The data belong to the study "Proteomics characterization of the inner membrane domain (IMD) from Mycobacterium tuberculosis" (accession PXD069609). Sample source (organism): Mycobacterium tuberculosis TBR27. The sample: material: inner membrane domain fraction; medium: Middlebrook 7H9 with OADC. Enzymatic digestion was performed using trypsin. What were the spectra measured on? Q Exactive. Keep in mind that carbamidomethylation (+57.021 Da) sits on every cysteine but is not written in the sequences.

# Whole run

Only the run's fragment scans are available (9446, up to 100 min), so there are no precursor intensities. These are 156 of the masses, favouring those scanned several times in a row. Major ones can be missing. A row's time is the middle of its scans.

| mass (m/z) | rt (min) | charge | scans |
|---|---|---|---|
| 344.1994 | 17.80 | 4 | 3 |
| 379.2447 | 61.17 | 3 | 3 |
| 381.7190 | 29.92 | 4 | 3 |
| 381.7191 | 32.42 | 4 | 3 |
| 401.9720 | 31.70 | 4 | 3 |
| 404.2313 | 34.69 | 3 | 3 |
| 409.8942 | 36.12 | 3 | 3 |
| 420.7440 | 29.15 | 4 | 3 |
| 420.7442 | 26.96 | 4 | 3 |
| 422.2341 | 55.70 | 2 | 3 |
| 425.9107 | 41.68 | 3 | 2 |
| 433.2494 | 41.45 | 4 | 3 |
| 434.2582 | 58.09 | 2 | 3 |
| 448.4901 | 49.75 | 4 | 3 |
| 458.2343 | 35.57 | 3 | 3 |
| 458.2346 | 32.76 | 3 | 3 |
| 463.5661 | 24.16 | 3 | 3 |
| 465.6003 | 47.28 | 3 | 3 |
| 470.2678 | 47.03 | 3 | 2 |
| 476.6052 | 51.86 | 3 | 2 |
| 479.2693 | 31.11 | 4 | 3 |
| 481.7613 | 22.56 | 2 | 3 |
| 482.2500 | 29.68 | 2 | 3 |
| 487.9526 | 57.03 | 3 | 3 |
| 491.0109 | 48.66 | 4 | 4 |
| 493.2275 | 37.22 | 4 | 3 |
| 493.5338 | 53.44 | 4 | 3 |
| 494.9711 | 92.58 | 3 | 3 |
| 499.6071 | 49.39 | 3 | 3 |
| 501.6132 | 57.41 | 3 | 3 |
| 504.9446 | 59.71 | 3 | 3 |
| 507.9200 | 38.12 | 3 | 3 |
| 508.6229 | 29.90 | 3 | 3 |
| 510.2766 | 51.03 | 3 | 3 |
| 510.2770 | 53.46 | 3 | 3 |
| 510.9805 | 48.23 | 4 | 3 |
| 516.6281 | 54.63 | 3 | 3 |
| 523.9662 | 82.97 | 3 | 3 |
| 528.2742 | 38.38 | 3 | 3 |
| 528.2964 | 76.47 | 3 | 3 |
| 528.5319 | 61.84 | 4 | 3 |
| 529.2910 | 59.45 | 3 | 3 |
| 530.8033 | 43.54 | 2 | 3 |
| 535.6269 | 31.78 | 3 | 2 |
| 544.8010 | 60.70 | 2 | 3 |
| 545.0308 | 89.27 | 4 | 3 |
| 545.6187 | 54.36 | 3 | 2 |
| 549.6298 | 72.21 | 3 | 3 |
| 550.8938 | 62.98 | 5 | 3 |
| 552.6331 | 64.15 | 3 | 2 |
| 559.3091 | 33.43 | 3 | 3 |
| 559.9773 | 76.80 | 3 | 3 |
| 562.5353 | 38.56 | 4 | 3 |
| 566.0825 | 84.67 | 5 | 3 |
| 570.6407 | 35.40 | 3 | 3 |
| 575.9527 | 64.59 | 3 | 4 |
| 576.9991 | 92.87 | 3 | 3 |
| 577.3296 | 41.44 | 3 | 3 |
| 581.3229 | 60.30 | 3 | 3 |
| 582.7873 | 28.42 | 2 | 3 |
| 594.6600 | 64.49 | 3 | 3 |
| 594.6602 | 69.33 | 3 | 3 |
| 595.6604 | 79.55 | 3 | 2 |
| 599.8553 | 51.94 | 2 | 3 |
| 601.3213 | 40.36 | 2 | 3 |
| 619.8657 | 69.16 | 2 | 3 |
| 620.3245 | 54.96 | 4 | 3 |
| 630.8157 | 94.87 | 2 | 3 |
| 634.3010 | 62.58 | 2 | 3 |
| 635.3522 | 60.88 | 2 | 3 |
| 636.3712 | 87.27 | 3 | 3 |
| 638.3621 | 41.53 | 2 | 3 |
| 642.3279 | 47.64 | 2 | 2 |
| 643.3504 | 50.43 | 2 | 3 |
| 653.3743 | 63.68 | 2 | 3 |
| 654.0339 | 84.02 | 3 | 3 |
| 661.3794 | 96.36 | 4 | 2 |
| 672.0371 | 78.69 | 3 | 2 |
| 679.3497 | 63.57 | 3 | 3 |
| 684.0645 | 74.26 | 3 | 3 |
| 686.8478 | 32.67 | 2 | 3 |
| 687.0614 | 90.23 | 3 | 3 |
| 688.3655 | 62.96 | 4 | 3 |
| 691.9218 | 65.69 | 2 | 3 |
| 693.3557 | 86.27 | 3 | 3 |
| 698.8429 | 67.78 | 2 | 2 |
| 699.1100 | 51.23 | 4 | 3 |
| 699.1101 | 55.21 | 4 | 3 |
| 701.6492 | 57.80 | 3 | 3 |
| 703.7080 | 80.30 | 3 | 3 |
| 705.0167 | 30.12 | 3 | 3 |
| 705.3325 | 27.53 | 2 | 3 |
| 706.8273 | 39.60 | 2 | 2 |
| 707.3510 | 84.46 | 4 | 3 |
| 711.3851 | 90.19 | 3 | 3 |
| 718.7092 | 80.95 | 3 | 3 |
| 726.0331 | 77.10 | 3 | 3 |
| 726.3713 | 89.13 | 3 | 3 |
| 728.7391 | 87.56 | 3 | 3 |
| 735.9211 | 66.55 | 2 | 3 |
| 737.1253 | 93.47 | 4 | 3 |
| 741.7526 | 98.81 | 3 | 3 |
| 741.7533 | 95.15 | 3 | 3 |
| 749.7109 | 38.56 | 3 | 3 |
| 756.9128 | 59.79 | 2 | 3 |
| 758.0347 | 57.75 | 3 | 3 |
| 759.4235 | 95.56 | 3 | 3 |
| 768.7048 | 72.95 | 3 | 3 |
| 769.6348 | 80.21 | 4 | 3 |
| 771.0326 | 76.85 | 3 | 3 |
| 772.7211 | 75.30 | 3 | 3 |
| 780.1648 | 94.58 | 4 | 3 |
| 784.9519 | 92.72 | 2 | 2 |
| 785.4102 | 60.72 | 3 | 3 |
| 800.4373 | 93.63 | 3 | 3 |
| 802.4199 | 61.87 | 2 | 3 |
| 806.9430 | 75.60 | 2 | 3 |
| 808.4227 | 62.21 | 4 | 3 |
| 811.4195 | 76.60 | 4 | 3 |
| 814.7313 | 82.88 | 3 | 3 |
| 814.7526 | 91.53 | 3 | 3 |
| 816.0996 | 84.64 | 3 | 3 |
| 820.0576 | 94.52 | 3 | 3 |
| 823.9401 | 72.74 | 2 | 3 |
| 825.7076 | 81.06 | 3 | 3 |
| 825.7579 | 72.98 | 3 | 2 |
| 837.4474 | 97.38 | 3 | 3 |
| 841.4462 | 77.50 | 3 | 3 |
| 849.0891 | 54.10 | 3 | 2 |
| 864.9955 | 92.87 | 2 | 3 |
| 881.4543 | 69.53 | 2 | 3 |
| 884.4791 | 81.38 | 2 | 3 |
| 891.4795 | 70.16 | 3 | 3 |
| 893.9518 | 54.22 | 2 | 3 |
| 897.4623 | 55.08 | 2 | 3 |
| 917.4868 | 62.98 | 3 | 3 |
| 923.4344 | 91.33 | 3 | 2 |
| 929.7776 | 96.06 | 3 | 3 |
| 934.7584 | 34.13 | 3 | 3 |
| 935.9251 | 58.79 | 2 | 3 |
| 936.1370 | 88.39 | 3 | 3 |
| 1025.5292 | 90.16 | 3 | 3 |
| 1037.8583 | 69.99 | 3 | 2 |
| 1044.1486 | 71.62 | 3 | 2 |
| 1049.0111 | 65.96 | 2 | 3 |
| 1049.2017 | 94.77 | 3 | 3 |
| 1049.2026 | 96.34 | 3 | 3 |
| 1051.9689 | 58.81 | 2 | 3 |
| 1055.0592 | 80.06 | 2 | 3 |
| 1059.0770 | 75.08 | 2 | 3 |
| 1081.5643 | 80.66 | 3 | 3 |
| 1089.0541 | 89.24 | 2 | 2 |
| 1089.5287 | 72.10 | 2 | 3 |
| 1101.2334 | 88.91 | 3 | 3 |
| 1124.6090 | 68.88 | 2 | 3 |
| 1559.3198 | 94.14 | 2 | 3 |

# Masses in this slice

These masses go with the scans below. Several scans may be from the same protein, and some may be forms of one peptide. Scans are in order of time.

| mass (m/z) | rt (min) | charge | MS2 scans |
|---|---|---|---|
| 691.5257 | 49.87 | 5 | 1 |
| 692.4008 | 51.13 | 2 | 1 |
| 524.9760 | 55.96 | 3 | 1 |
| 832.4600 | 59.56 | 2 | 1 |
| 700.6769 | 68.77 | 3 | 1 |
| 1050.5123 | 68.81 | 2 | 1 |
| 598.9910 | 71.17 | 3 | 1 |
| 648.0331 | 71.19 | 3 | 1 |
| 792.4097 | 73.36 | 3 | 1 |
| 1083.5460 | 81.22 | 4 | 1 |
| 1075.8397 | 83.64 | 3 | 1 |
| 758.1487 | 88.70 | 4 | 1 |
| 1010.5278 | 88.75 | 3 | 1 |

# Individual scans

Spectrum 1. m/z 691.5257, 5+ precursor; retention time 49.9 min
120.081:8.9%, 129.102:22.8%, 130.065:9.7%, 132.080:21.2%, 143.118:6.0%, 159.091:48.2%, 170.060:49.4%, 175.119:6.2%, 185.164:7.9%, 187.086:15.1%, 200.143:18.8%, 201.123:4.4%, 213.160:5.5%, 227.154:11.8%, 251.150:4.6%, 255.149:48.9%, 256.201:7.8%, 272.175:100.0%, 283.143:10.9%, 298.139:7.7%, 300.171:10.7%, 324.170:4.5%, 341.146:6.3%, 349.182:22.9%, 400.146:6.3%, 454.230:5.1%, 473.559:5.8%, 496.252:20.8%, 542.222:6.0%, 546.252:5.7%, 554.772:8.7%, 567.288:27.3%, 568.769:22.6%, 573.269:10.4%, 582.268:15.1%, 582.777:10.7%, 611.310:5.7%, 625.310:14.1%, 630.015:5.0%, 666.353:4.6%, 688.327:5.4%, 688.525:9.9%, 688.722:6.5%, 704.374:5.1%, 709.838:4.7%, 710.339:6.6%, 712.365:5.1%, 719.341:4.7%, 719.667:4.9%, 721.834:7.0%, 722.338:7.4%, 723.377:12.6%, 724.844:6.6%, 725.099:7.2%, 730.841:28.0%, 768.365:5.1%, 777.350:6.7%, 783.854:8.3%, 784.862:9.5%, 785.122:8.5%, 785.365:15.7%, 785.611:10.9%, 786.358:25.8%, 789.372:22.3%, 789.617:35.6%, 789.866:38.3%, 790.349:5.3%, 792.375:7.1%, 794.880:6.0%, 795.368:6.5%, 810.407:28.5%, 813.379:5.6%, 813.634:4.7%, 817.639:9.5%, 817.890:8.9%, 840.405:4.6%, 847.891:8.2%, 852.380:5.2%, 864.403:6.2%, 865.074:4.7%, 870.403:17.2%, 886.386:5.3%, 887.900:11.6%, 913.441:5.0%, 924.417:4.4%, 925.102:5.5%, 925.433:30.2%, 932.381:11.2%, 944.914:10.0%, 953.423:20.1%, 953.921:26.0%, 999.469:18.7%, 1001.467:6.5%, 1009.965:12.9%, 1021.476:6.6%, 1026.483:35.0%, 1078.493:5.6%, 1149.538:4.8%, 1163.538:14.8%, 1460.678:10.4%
Assigned peaks:
  120.081 immonium F
  159.091 immonium W
  175.119 y1
  201.123 internal IS
  251.150 internal IH
  272.175 a2
  298.139 internal PAE
  300.171 b2
  341.146 internal PEN
  349.182 y3
  454.230 internal PENI
  496.252 y4
  567.288 y5
  573.269 y11-H2O^2
  582.268 y11^2
  582.777 y11^2 isotope
  666.353 y6
  704.374 internal PENIHL
  709.838 b13-NH3^2
  710.339 b13-NH3^2 isotope
  719.341 y20^3
  719.667 y20^3 isotope
  721.834 y14-H2O^2
  722.338 y14-H2O^2 isotope
  723.377 y7
  730.841 y14^2
  786.358 y15-NH3^2
  794.880 y15^2
  795.368 y15^2 isotope
  810.407 y8
  840.405 b15^2
  852.380 y16^2
  870.403 y24^3
  887.900 y17^2
  925.433 y9
  944.914 y18-NH3^2
  953.423 y18^2
  953.921 y18^2 isotope
  1009.965 y19^2
  1026.483 y10
  1078.493 y20^2
  1163.538 y11
  1460.678 y14
Putative peptide: WISGDGTKPENIHLMADQPAEHTDSGVAFSSR
Conf.: high
From: Acyl-CoA synthetase (DSJ38_07390, A0AB73YHM3)

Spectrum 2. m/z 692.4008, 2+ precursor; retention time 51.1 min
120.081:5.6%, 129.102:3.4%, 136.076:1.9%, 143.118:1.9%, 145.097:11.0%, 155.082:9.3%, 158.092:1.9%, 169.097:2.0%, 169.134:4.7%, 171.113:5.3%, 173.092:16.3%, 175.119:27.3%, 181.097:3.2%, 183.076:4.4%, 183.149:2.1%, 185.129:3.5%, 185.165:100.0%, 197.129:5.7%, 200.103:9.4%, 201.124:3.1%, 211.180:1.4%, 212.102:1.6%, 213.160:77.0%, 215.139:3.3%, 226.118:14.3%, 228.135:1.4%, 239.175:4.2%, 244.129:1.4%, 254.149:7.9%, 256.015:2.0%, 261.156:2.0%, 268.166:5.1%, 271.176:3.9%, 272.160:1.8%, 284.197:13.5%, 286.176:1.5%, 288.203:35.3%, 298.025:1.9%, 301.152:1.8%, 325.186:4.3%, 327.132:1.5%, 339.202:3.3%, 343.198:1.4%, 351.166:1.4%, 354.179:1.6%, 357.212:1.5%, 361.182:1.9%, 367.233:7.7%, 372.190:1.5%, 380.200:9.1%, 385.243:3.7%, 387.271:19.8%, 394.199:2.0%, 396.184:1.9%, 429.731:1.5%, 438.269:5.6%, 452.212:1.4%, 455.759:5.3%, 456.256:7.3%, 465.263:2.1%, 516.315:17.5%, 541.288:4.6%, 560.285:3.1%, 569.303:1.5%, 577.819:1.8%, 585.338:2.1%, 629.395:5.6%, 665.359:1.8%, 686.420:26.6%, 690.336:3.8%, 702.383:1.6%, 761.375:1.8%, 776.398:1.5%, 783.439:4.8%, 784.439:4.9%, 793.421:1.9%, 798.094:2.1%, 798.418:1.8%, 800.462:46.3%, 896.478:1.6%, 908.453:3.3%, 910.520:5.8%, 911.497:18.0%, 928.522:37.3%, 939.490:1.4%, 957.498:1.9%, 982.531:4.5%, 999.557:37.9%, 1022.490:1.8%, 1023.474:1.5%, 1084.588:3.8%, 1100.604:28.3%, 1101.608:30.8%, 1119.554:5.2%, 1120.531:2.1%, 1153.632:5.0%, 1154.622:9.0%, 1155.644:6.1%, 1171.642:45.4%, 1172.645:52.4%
Assigned peaks:
  143.118 internal VA-CO
  145.097 internal AT-CO
  155.082 internal AT-H2O
  158.092 y1-NH3
  171.113 internal VA
  173.092 internal AT
  175.119 y1
  185.165 a2
  200.103 internal AQ
  213.160 b2
  226.118 internal ATA-H2O
  244.129 internal ATA
  254.149 internal VAT-H2O
  271.176 y2-NH3
  272.160 internal VAT
  284.197 b3
  288.203 y2
  301.152 internal TAQ
  343.198 internal VATA
  367.233 b4-H2O
  372.190 internal ATAQ
  385.243 b4
  387.271 y3
  438.269 b5-H2O
  455.759 y8-H2O^2
  516.315 y4
  629.395 y5
  686.420 y6
  783.439 y7-NH3
  784.439 y7-NH3 isotope
  800.462 y7
  911.497 y8-NH3
  928.522 y8
  982.531 y9-NH3
  999.557 y9
  1100.604 y10
  1101.608 y10 isotope
  1153.632 y11-H2O
  1154.622 y11-NH3
  1155.644 y11-NH3 isotope
  1171.642 y11
  1172.645 y11 isotope
Putative peptide: LVATAQNGLEVLR
Conf.: high
From: Acyl-CoA synthetase (DSJ38_07390, A0AB73YHM3)

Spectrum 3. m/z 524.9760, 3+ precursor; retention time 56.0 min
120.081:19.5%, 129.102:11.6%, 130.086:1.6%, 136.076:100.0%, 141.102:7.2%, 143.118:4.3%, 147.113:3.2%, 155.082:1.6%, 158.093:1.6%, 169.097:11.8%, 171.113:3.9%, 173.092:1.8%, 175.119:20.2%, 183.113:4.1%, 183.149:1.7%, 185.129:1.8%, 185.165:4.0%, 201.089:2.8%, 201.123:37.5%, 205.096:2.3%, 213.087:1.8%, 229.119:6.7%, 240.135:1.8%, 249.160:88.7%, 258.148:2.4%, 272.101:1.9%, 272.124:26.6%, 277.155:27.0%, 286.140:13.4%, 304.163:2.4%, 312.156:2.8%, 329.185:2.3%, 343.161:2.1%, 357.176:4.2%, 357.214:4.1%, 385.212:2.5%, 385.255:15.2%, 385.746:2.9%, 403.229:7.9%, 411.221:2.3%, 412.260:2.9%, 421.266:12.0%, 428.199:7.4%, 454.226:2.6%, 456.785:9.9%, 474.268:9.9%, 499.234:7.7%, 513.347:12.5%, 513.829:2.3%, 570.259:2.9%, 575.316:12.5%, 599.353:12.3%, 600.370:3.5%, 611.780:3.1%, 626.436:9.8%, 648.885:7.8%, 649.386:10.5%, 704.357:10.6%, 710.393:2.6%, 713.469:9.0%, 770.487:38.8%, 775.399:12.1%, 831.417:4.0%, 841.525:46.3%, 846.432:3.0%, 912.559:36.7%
Assigned peaks:
  136.076 immonium Y
  158.093 y1-NH3
  175.119 y1
  183.113 internal SI-H2O
  185.129 internal LA
  201.123 internal SI
  240.135 internal GSI-H2O
  249.160 a2
  258.148 internal GSI
  272.124 internal VGD
  277.155 b2
  286.140 internal GDL
  329.185 internal AGSI
  357.176 internal GDLA
  385.212 internal LVGD
  385.255 y3
  385.746 y7^2
  412.260 y8-H2O^2
  421.266 y8^2
  456.785 y9^2
  513.347 y4
  599.353 y12^2
  626.436 y5
  648.885 y13^2
  649.386 y13^2 isotope
  713.469 y6
  770.487 y7
  841.525 y8
  912.559 y9
Putative peptide: YLVGDLAAGSIKPIR
Conf.: high
From: Probable endoribonuclease HigB1 (higB1, P9WJA5)
Apparently also in the isolation window: DLPAMQAAAETAVER/3 at m/z 524.93, with b2 229.119, y2 304.163, y3 403.229, y4 474.268, y5 575.316, y6 704.357, y7 775.399, y8 846.432

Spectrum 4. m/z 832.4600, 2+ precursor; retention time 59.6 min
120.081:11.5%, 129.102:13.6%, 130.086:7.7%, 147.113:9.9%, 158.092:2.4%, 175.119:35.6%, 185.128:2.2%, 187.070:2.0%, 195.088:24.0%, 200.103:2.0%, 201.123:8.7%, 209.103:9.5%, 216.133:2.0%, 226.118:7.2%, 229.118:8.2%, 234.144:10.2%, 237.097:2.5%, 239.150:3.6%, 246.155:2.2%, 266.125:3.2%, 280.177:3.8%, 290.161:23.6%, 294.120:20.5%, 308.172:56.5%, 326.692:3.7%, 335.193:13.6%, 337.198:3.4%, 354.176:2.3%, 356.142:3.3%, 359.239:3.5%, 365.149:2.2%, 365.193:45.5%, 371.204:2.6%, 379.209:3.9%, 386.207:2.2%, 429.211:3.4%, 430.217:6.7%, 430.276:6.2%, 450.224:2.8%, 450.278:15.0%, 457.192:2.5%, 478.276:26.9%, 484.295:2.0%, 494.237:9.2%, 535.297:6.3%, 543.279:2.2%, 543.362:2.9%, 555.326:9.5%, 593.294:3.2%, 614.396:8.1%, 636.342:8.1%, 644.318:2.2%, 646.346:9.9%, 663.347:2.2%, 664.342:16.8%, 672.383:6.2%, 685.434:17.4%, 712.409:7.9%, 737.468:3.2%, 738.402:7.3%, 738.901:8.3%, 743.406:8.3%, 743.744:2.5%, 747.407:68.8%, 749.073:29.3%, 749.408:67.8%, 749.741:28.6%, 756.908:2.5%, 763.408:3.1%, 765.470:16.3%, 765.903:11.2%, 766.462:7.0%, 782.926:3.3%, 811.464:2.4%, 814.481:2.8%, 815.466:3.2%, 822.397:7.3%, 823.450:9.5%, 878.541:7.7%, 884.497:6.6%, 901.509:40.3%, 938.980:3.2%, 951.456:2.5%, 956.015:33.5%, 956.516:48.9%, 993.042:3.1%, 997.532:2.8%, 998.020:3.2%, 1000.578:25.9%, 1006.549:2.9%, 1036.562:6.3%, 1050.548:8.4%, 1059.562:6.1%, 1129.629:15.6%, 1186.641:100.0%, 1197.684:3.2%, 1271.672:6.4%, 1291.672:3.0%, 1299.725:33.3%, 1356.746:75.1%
Assigned peaks:
  158.092 y1-NH3
  175.119 y1
  185.128 internal AL
  187.070 internal GE
  195.088 internal HG
  201.123 internal EV-CO
  209.103 internal AH
  229.118 internal EV
  246.155 y2
  266.125 internal AHG
  280.177 a3
  290.161 b3-H2O
  308.172 b3
  337.198 a4
  359.239 y3
  365.193 b4
  379.209 internal AHGI
  430.276 y4
  450.278 a5
  478.276 b5
  535.297 b6
  543.362 y5
  614.396 y6
  636.342 a7
  664.342 b7
  685.434 y7
  738.402 y15-H2O^2
  738.901 y15-H2O^2 isotope
  747.407 y15^2
  763.408 b8
  782.926 y16^2
  814.481 y8
  823.450 precursor-H2O^2
  901.509 y9
  1000.578 y10
  1129.629 y11
  1186.641 y12
  1299.725 y13
  1356.746 y14
Putative peptide: VAHGIGEVSEAALALAR
Conf.: high
From: Acyl-CoA synthetase (DSJ38_07390, A0AB73YHM3)

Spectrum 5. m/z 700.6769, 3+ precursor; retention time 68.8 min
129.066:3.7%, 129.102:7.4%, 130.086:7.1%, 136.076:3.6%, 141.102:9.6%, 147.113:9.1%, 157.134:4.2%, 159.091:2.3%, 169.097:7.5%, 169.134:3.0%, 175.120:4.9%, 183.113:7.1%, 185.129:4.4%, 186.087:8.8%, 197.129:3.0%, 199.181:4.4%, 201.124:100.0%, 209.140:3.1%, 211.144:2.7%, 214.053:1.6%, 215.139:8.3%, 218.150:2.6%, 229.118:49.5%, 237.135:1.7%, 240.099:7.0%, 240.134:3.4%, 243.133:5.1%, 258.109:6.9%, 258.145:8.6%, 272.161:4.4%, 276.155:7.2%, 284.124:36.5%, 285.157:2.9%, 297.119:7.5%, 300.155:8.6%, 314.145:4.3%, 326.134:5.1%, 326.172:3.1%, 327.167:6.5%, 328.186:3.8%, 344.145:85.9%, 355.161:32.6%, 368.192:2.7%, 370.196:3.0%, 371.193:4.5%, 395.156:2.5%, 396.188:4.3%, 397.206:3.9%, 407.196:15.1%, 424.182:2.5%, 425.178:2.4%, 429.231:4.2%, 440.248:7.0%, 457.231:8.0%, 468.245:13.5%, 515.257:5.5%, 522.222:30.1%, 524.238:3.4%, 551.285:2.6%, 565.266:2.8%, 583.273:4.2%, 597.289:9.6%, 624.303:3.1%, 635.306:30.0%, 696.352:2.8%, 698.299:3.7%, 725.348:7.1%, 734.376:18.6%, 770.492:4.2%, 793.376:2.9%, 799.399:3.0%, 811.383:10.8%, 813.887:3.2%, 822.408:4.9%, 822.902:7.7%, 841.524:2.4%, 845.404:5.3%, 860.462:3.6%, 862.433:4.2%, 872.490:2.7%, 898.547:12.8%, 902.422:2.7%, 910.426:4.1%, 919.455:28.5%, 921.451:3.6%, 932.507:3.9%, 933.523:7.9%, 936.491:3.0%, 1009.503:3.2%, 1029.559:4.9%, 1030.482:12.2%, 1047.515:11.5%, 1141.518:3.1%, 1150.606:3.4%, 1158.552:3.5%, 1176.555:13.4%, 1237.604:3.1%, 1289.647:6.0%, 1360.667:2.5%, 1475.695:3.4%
Assigned peaks:
  129.102 y1-H2O
  130.086 y1-NH3
  141.102 internal PA-CO
  147.113 y1
  157.134 internal AL-CO
  169.097 internal PA
  185.129 internal AL
  186.087 internal QG
  201.124 a2
  211.144 internal LP
  215.139 internal LE-CO
  229.118 b2
  240.099 internal EQ-H2O
  243.133 internal LE
  258.109 internal EQ
  258.145 y2-H2O
  276.155 y2
  284.124 internal PAD
  285.157 internal GQV
  300.155 internal DAL
  314.145 internal QGQ
  326.134 b3-H2O
  326.172 internal DLP
  328.186 internal VID
  344.145 b3
  355.161 internal PADA
  371.193 internal LEQ
  397.206 internal DLPA
  407.196 y3
  429.231 a4
  457.231 b4
  468.245 internal PADAL
  515.257 y9-H2O^2
  522.222 y4
  597.289 internal PADALE
  635.306 y5
  734.376 y6
  793.376 b8-H2O
  811.383 b8
  813.887 y15-NH3^2
  822.408 y15^2
  822.902 y15^2 isotope
  845.404 y7-NH3
  862.433 y7
  902.422 y8-NH3
  919.455 y8
  1030.482 y9-NH3
  1047.515 y9
  1158.552 y10-H2O
  1176.555 y10
  1289.647 y11
  1360.667 y12
  1475.695 y13
Putative peptide: DLDLPADALEQGQVIDMEK
Conf.: high
From: Acyl-CoA synthetase (DSJ38_07390, A0AB73YHM3)

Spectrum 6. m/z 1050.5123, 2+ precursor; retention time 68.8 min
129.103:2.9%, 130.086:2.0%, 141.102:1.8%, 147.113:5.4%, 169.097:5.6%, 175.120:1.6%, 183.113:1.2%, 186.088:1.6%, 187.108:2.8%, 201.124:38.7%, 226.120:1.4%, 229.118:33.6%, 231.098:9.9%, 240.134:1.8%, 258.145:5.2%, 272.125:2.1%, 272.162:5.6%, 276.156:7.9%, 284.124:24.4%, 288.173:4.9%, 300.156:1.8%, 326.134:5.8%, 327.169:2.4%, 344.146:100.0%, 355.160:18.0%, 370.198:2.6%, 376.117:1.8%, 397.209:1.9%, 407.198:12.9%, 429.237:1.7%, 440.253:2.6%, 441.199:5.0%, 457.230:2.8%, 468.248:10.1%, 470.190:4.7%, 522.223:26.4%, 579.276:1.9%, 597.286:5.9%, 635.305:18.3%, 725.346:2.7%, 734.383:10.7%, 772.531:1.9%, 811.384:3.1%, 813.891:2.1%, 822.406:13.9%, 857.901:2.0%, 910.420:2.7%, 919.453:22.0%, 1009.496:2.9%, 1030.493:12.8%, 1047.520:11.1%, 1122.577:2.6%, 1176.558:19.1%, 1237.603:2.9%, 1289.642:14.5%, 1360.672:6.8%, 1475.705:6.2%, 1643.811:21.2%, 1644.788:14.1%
The same neutral mass as scan 5, in a different charge state and at about the same time. Shared peaks include that scan's y6, y8, y9, y10, y11, y12, y13 and y15^2.
Assigned peaks:
  129.103 y1-H2O
  130.086 y1-NH3
  141.102 internal PA-CO
  147.113 y1
  169.097 internal PA
  186.088 internal QG
  201.124 a2
  229.118 b2
  258.145 y2-H2O
  276.156 y2
  284.124 internal PAD
  300.156 internal DAL
  326.134 b3-H2O
  344.146 b3
  355.160 internal PADA
  376.117 internal DME
  397.209 internal DLPA
  407.198 y3
  429.237 a4
  457.230 b4
  468.248 internal PADAL
  522.223 y4
  597.286 internal PADALE
  635.305 y5
  734.383 y6
  811.384 b8
  813.891 y15-NH3^2
  822.406 y15^2
  919.453 y8
  1030.493 y9-NH3
  1047.520 y9
  1176.558 y10
  1289.642 y11
  1360.672 y12
  1475.705 y13
Putative peptide: DLDLPADALEQGQVIDMEK
Conf.: high
From: Acyl-CoA synthetase (DSJ38_07390, A0AB73YHM3)

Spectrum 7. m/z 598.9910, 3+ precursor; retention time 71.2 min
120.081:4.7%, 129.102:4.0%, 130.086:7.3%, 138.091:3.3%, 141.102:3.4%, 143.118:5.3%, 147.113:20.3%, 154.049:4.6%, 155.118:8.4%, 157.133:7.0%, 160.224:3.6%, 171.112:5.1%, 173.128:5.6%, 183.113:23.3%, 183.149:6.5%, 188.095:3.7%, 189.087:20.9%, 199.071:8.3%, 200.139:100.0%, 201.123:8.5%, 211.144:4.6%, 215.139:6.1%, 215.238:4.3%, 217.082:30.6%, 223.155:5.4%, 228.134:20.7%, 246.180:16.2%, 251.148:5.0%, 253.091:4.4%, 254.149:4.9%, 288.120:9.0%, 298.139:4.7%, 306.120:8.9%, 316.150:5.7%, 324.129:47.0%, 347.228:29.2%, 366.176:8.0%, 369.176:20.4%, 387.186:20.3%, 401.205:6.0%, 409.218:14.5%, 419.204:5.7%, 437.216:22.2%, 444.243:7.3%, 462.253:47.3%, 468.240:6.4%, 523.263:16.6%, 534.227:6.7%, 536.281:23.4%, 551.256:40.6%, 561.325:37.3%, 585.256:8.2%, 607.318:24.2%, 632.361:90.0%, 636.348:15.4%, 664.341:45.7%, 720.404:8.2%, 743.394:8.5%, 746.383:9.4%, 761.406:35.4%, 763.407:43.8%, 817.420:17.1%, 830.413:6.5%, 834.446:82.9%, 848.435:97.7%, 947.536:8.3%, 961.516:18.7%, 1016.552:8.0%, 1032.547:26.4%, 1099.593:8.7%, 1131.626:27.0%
Assigned peaks:
  129.102 y1-H2O
  130.086 y1-NH3
  143.118 internal VA-CO
  147.113 y1
  171.112 internal VA
  173.128 internal LS-CO
  183.113 internal LS-H2O
  189.087 internal SE-CO
  199.071 internal SE-H2O
  200.139 a2
  201.123 internal LS
  217.082 internal SE
  223.155 internal HI-CO
  228.134 b2
  246.180 y2
  251.148 internal HI
  253.091 internal DH
  288.120 internal SEA
  298.139 internal VDT-H2O
  316.150 internal VDT
  324.129 internal ADH
  347.228 y3
  366.176 internal DHI
  387.186 internal SEAV
  401.205 internal ALSE
  409.218 b8-NH3^2
  437.216 internal LADH
  444.243 y4-H2O
  462.253 y4
  523.263 a5
  534.227 b5-NH3
  551.256 b5
  561.325 y5
  632.361 y6
  636.348 a6
  664.341 b6
  743.394 y7-H2O
  746.383 b7-NH3
  761.406 y7
  763.407 b7
  817.420 b8-NH3
  834.446 b8
  848.435 y8
  947.536 b9
  961.516 y9
  1016.552 b10-H2O
  1032.547 y10
  1131.626 y11
Putative peptide: NLADHIVALSEAVDTVK
Conf.: high
From: Acyl-CoA synthetase (DSJ38_07390, A0AB73YHM3)

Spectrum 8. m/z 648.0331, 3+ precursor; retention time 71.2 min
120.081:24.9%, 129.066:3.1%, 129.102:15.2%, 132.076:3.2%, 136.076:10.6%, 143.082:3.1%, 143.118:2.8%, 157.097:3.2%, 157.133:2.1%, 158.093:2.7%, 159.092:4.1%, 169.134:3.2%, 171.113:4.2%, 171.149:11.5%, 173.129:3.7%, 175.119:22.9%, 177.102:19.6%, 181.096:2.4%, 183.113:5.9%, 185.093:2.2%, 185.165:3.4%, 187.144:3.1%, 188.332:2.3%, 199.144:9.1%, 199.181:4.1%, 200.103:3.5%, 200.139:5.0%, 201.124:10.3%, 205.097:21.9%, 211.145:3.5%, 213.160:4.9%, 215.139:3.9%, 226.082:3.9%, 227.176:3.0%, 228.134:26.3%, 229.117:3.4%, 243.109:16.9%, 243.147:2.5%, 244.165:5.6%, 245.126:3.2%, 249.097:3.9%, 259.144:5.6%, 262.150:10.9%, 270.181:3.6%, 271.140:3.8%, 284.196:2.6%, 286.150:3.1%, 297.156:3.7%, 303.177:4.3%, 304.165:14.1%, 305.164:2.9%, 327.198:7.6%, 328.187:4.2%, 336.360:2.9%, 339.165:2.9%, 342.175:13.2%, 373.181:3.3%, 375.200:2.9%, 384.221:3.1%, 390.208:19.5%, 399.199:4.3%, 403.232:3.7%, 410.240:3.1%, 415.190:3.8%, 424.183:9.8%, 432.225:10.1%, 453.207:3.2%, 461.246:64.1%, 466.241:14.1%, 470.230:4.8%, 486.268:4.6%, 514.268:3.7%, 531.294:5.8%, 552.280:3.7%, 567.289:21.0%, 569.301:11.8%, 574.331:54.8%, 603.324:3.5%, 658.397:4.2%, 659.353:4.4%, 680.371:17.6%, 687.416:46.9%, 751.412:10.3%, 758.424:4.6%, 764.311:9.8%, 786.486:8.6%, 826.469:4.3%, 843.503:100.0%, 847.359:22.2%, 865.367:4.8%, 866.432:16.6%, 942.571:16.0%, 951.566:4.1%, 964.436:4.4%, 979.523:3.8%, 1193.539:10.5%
Assigned peaks:
  120.081 immonium F
  129.066 internal AG
  129.102 internal GV-CO
  143.118 internal VA-CO
  157.097 internal GV
  158.093 y1-NH3
  171.113 internal VA
  175.119 y1
  177.102 a2
  185.165 internal VL-CO
  199.181 internal LL-CO
  200.103 internal AQ
  200.139 internal VQ-CO
  205.097 b2
  213.160 internal VL
  227.176 internal LL
  228.134 internal VQ
  243.109 internal NQ
  245.126 y2-NH3
  262.150 y2
  270.181 internal GVL
  271.140 internal GVN
  304.165 b3
  305.164 b3 isotope
  327.198 internal VQV
  342.175 internal VNQ
  373.181 y3-NH3
  375.200 internal FVQ
  384.221 internal QVGV
  390.208 y3
  399.199 internal GVNQ
  432.225 b4
  461.246 y4
  514.268 b5-NH3
  531.294 b5
  574.331 y5
  659.353 b7
  687.416 y6
  758.424 b8
  786.486 y7
  826.469 y8-NH3
  843.503 y8
  942.571 y9
Putative peptide: GFVQVAGVNQVGVLLAQSR
Conf.: high
From: Acyl-CoA synthetase (DSJ38_07390, A0AB73YHM3)

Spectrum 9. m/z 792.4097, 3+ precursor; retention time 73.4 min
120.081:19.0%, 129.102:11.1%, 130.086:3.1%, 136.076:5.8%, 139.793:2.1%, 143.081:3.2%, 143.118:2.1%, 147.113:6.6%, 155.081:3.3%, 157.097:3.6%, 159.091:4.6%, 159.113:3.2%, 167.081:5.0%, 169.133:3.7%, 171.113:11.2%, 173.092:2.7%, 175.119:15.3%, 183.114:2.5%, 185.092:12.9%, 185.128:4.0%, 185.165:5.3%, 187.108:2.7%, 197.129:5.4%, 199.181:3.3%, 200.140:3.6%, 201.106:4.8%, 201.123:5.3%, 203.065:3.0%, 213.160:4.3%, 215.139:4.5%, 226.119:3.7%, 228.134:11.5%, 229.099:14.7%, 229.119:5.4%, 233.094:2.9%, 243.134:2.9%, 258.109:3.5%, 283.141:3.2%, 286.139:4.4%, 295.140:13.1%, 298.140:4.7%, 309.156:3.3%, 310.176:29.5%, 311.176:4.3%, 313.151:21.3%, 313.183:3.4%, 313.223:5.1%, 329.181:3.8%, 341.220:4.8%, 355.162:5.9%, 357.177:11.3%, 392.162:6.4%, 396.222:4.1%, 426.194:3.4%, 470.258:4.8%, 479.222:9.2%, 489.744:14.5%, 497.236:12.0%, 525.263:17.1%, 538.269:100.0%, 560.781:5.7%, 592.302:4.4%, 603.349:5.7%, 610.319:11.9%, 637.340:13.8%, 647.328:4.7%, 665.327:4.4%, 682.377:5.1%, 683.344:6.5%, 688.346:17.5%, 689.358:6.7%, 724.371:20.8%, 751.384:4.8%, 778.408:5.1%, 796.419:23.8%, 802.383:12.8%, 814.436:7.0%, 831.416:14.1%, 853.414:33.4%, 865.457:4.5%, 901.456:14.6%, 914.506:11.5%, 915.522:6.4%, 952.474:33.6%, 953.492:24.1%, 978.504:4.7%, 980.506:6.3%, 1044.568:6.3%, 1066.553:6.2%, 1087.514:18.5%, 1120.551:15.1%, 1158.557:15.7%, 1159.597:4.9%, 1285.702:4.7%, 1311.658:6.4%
Assigned peaks:
  129.102 y1-H2O
  130.086 y1-NH3
  136.076 immonium Y
  143.118 a2
  147.113 y1
  157.097 internal PS-CO
  159.113 internal SV-CO
  167.081 internal PS-H2O
  169.133 internal VP-CO
  171.113 b2
  185.092 internal PS
  185.165 internal IV-CO
  187.108 internal SV
  197.129 internal VP
  200.140 a3
  201.106 internal PM-CO
  201.123 internal VE-CO
  213.160 internal IV
  215.139 internal LE-CO
  228.134 b3
  229.099 internal PM
  229.119 internal VE
  243.134 internal LE
  295.140 internal PSQ-H2O
  310.176 y2
  311.176 internal SQI-H2O
  313.151 internal PSQ
  313.223 a4
  329.181 internal SQI
  341.220 b4
  357.177 internal GGLE
  392.162 internal PMY
  470.258 b5
  497.236 internal PSPSQ
  538.269 y4
  610.319 b7-H2O
  637.340 y5
  689.358 y12^2
  724.371 y6
  796.419 b9-H2O
  814.436 b9
  853.414 y7
  952.474 y8
  953.492 y18^2
  980.506 b11-H2O
Putative peptide: LGGLETGSVPSPSQIVESVPMYK
Conf.: high
From: Acyl-CoA synthetase (DSJ38_07390, A0AB73YHM3)
Apparently also in the isolation window: RASSPFGQFAAVADAVNPAVMDR/3 at m/z 793.06, with y1 175.119, y6 688.346, y7 802.383, b8 831.416, y8 901.456, y10 1087.514, b11 1120.551, y11 1158.557

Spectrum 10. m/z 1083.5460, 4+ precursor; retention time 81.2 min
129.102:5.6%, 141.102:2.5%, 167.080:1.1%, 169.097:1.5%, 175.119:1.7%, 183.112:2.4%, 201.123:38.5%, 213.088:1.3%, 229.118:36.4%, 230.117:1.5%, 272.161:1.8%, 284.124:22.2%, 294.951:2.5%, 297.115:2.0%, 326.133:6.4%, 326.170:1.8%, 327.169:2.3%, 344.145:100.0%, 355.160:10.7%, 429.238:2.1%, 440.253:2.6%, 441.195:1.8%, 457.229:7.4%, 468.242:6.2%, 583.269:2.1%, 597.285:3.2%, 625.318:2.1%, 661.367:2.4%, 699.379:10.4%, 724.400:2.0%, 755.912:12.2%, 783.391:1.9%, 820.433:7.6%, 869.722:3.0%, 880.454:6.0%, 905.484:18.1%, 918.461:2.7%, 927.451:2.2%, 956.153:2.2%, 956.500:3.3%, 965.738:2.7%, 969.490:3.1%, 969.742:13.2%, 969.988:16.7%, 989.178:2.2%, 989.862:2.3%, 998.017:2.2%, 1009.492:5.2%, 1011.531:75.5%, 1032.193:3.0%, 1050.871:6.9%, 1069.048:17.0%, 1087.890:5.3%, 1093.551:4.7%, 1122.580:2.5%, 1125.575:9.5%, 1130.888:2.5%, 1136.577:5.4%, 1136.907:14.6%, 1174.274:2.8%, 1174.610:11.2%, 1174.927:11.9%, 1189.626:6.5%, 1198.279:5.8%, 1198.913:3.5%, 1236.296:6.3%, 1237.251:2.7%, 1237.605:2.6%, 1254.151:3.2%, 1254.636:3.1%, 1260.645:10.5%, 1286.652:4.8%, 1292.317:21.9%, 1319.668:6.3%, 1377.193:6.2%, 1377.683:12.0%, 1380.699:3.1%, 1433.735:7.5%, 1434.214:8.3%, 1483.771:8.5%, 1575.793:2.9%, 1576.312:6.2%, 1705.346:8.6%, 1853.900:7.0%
Relative to scan 6, this peptide measures about 2231.14 Da heavier. Recurring here: that scan's b2, b3 and b4.
Assigned peaks:
  141.102 internal PA-CO
  169.097 internal PA
  175.119 y1
  201.123 a2
  213.088 internal DP
  229.118 b2
  284.124 internal PAD
  326.133 b3-H2O
  326.170 internal DLP
  344.145 b3
  355.160 internal PADA
  429.238 a4
  441.195 internal IDPD
  457.229 b4
  468.242 internal PADAL
  597.285 internal PADALE
  625.318 b6
  699.379 y12^2
  724.400 y7
  755.912 y13^2
  820.433 y14^2
  905.484 y16^2
  918.461 y24^3
  956.153 y25^3
  956.500 y25^3 isotope
  989.178 y26^3
  1011.531 y18^2
  1050.871 y28^3
  1069.048 y19^2
  1093.551 y29^3
  1125.575 y20^2
  1136.577 y30^3
  1136.907 y30^3 isotope
  1174.274 y31^3
  1174.610 y31^3 isotope
  1174.927 y31^3 2nd isotope
  1189.626 y21^2
  1236.296 y33^3
  1254.151 y22^2
  1254.636 y22^2 isotope
  1292.317 y35^3
  1319.668 y23^2
  1377.193 y24^2
  1377.683 y24^2 isotope
  1380.699 y12-NH3
  1433.735 y25^2
  1434.214 y25^2 isotope
  1575.793 y28^2
  1576.312 y28^2 isotope
  1853.900 y33^2
Putative peptide: DLDLPADALEQGQVIDMEKIDPDAVELPAWYRPNPGLAR
Conf.: high
From: Acyl-CoA synthetase (DSJ38_07390, A0AB73YHM3)

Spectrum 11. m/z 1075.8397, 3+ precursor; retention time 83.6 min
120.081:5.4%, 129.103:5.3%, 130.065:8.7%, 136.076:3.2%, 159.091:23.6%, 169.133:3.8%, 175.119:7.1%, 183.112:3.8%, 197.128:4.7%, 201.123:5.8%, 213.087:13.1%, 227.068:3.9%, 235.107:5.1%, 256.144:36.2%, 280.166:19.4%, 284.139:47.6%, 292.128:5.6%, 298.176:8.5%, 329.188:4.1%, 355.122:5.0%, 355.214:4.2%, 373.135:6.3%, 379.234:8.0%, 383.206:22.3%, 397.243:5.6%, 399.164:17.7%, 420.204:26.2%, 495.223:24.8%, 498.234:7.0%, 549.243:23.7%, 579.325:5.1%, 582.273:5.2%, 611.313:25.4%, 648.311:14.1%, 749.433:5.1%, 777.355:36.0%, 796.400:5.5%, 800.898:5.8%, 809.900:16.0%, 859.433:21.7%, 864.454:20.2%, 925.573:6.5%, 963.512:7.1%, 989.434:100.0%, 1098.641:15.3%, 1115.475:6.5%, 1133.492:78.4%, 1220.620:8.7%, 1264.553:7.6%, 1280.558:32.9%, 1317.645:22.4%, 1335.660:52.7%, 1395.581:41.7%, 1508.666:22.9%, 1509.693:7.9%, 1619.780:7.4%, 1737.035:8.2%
Assigned peaks:
  120.081 immonium F
  159.091 immonium W
  175.119 y1
  213.087 internal DP
  227.068 b2-H2O
  256.144 internal PW-CO
  284.139 internal PW
  292.128 internal FGS
  355.122 b4-H2O
  373.135 b4
  383.206 internal PWV
  399.164 internal DPW
  420.204 y4
  495.223 y9^2
  498.234 internal DPWV
  549.243 y5
  611.313 internal PWVID
  648.311 y6
  777.355 y7
  800.898 b16-H2O^2
  809.900 b16^2
  859.433 b17^2
  989.434 y9
  1115.475 y11-H2O
  1133.492 y11
  1220.620 b13
  1280.558 y12
  1317.645 b14-H2O
  1335.660 b14
  1395.581 y13
  1508.666 y14
  1509.693 y14 isotope
Putative peptide: EDGAVGILHASGLDPWVIDFGSPDEVEGGMR
Conf.: high
From: Acyl-CoA synthetase (DSJ38_07390, A0AB73YHM3)

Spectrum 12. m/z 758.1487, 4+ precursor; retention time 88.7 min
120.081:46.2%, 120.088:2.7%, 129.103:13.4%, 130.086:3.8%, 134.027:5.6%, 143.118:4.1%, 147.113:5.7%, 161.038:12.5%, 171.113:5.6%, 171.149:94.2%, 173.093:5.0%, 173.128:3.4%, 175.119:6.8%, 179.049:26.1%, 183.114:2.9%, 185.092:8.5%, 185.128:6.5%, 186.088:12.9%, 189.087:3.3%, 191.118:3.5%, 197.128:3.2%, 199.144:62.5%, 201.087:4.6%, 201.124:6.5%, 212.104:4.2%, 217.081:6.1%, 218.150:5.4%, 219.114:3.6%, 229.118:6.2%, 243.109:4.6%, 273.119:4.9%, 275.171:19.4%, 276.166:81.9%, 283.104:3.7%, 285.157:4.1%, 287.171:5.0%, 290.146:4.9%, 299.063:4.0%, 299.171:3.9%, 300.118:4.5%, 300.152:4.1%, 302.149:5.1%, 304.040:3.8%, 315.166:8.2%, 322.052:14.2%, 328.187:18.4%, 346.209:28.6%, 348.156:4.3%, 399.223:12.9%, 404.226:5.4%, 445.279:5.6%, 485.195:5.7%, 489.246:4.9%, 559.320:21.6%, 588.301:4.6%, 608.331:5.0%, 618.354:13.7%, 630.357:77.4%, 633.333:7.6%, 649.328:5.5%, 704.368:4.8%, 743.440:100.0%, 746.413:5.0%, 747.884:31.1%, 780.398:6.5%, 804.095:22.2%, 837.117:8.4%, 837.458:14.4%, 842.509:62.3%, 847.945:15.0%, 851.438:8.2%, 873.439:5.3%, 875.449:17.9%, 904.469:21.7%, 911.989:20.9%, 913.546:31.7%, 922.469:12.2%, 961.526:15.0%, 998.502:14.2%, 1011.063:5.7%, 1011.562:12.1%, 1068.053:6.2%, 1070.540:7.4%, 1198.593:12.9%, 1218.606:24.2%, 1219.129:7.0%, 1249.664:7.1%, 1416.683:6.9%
Assigned peaks:
  120.081 immonium F
  129.103 y1-H2O
  130.086 y1-NH3
  143.118 internal AV-CO
  147.113 y1
  171.113 internal AV
  171.149 a2
  173.093 internal AT
  185.128 internal LA
  186.088 internal GQ
  189.087 internal TD-CO
  191.118 internal AF-CO
  199.144 b2
  201.087 internal EA
  201.124 y2-NH3
  217.081 internal TD
  218.150 y2
  219.114 internal AF
  229.118 internal VE
  275.171 y3
  285.157 internal ANV
  290.146 internal AFA
  299.171 internal QAV
  300.152 internal VEA
  328.187 b3
  346.209 y4
  348.156 internal EAF
  399.223 b4
  445.279 y5
  559.320 y6
  630.357 y7
  633.333 internal PAHVVE
  743.440 y8
  842.509 y9
  904.469 b9-H2O
  913.546 y10
  922.469 b9
  1249.664 b12
Putative peptide: VVEAFAPAHVVEFFATTDGQAVLANVAGAK
Conf.: high
From: Acyl-CoA synthetase (DSJ38_07390, A0AB73YHM3)

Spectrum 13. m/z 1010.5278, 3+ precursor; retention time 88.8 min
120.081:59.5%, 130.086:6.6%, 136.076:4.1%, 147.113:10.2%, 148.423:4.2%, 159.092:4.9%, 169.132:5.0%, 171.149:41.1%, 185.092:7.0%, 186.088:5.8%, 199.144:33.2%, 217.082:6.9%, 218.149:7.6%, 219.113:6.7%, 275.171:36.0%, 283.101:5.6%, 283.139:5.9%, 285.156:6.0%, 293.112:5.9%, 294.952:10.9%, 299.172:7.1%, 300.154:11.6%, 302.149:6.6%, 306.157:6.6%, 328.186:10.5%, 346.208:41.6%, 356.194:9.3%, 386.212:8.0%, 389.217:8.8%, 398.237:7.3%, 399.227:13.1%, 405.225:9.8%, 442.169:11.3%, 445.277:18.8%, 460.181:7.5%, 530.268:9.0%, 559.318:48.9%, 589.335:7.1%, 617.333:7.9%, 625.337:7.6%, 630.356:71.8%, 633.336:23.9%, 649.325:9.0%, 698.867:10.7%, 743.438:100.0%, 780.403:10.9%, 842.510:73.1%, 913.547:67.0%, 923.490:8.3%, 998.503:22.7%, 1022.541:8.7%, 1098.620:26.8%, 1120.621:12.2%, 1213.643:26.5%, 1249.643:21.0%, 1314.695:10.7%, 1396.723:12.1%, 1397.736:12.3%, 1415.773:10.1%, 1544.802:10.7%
The same neutral mass as scan 12, in a different charge state and at about the same time. The peaks in common include that scan's y3, y4, y5, y6, y7, y8, y9 and y10.
Assigned peaks:
  120.081 immonium F
  130.086 y1-NH3
  147.113 y1
  171.149 a2
  186.088 internal GQ
  199.144 b2
  217.082 internal TD
  218.149 y2
  219.113 internal AF
  275.171 y3
  285.156 internal ANV
  299.172 internal QAV
  300.154 internal VEA
  306.157 internal PAH
  328.186 b3
  346.208 y4
  356.194 internal GQAV
  398.237 internal VLAN
  399.227 b4
  405.225 internal PAHV
  445.277 y5
  559.318 y6
  589.335 a6
  617.333 b6
  625.337 b12^2
  630.356 y7
  633.336 internal PAHVVE
  698.867 b13^2
  743.438 y8
  842.510 y9
  913.547 y10
  1098.620 y12
  1120.621 b11
  1213.643 y13
  1249.643 b12
  1314.695 y14
  1396.723 b13
  1397.736 y15-H2O
Putative peptide: VVEAFAPAHVVEFFATTDGQAVLANVAGAK
Conf.: high
From: Acyl-CoA synthetase (DSJ38_07390, A0AB73YHM3)

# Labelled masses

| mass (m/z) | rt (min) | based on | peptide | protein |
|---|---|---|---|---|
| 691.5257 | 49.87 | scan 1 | WISGDGTKPENIHLMADQPAEHTDSGVAFSSR | Acyl-CoA synthetase (A0AB73YHM3) |
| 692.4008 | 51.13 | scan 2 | LVATAQNGLEVLR | Acyl-CoA synthetase (A0AB73YHM3) |
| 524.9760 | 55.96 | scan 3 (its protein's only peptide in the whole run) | YLVGDLAAGSIKPIR | higB1 (rests on one peptide) |
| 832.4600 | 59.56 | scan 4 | VAHGIGEVSEAALALAR | Acyl-CoA synthetase (A0AB73YHM3) |
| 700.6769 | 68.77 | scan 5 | DLDLPADALEQGQVIDMEK | Acyl-CoA synthetase (A0AB73YHM3) |
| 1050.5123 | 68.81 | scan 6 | DLDLPADALEQGQVIDMEK | Acyl-CoA synthetase (A0AB73YHM3) |
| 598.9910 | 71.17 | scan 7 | NLADHIVALSEAVDTVK | Acyl-CoA synthetase (A0AB73YHM3) |
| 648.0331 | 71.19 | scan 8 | GFVQVAGVNQVGVLLAQSR | Acyl-CoA synthetase (A0AB73YHM3) |
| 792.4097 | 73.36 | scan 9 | LGGLETGSVPSPSQIVESVPMYK | Acyl-CoA synthetase (A0AB73YHM3) |
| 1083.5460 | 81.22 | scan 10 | DLDLPADALEQGQVIDMEKIDPDAVELPAWYRPNPGLAR | Acyl-CoA synthetase (A0AB73YHM3) |
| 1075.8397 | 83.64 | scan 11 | EDGAVGILHASGLDPWVIDFGSPDEVEGGMR | Acyl-CoA synthetase (A0AB73YHM3) |
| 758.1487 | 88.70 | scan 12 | VVEAFAPAHVVEFFATTDGQAVLANVAGAK | Acyl-CoA synthetase (A0AB73YHM3) |
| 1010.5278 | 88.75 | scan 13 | VVEAFAPAHVVEFFATTDGQAVLANVAGAK | Acyl-CoA synthetase (A0AB73YHM3) |

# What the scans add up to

- Scans 1, 2, 4, 5, 6, 7, 8, 9, 10, 11, 12 and 13: 10 peptides of Acyl-CoA synthetase (DSJ38_07390, A0AB73YHM3). These scans cover residues 16-51, 89-119, 121-137, 361-409, 573-611, 743-772 and 804-822 of its 999 residues.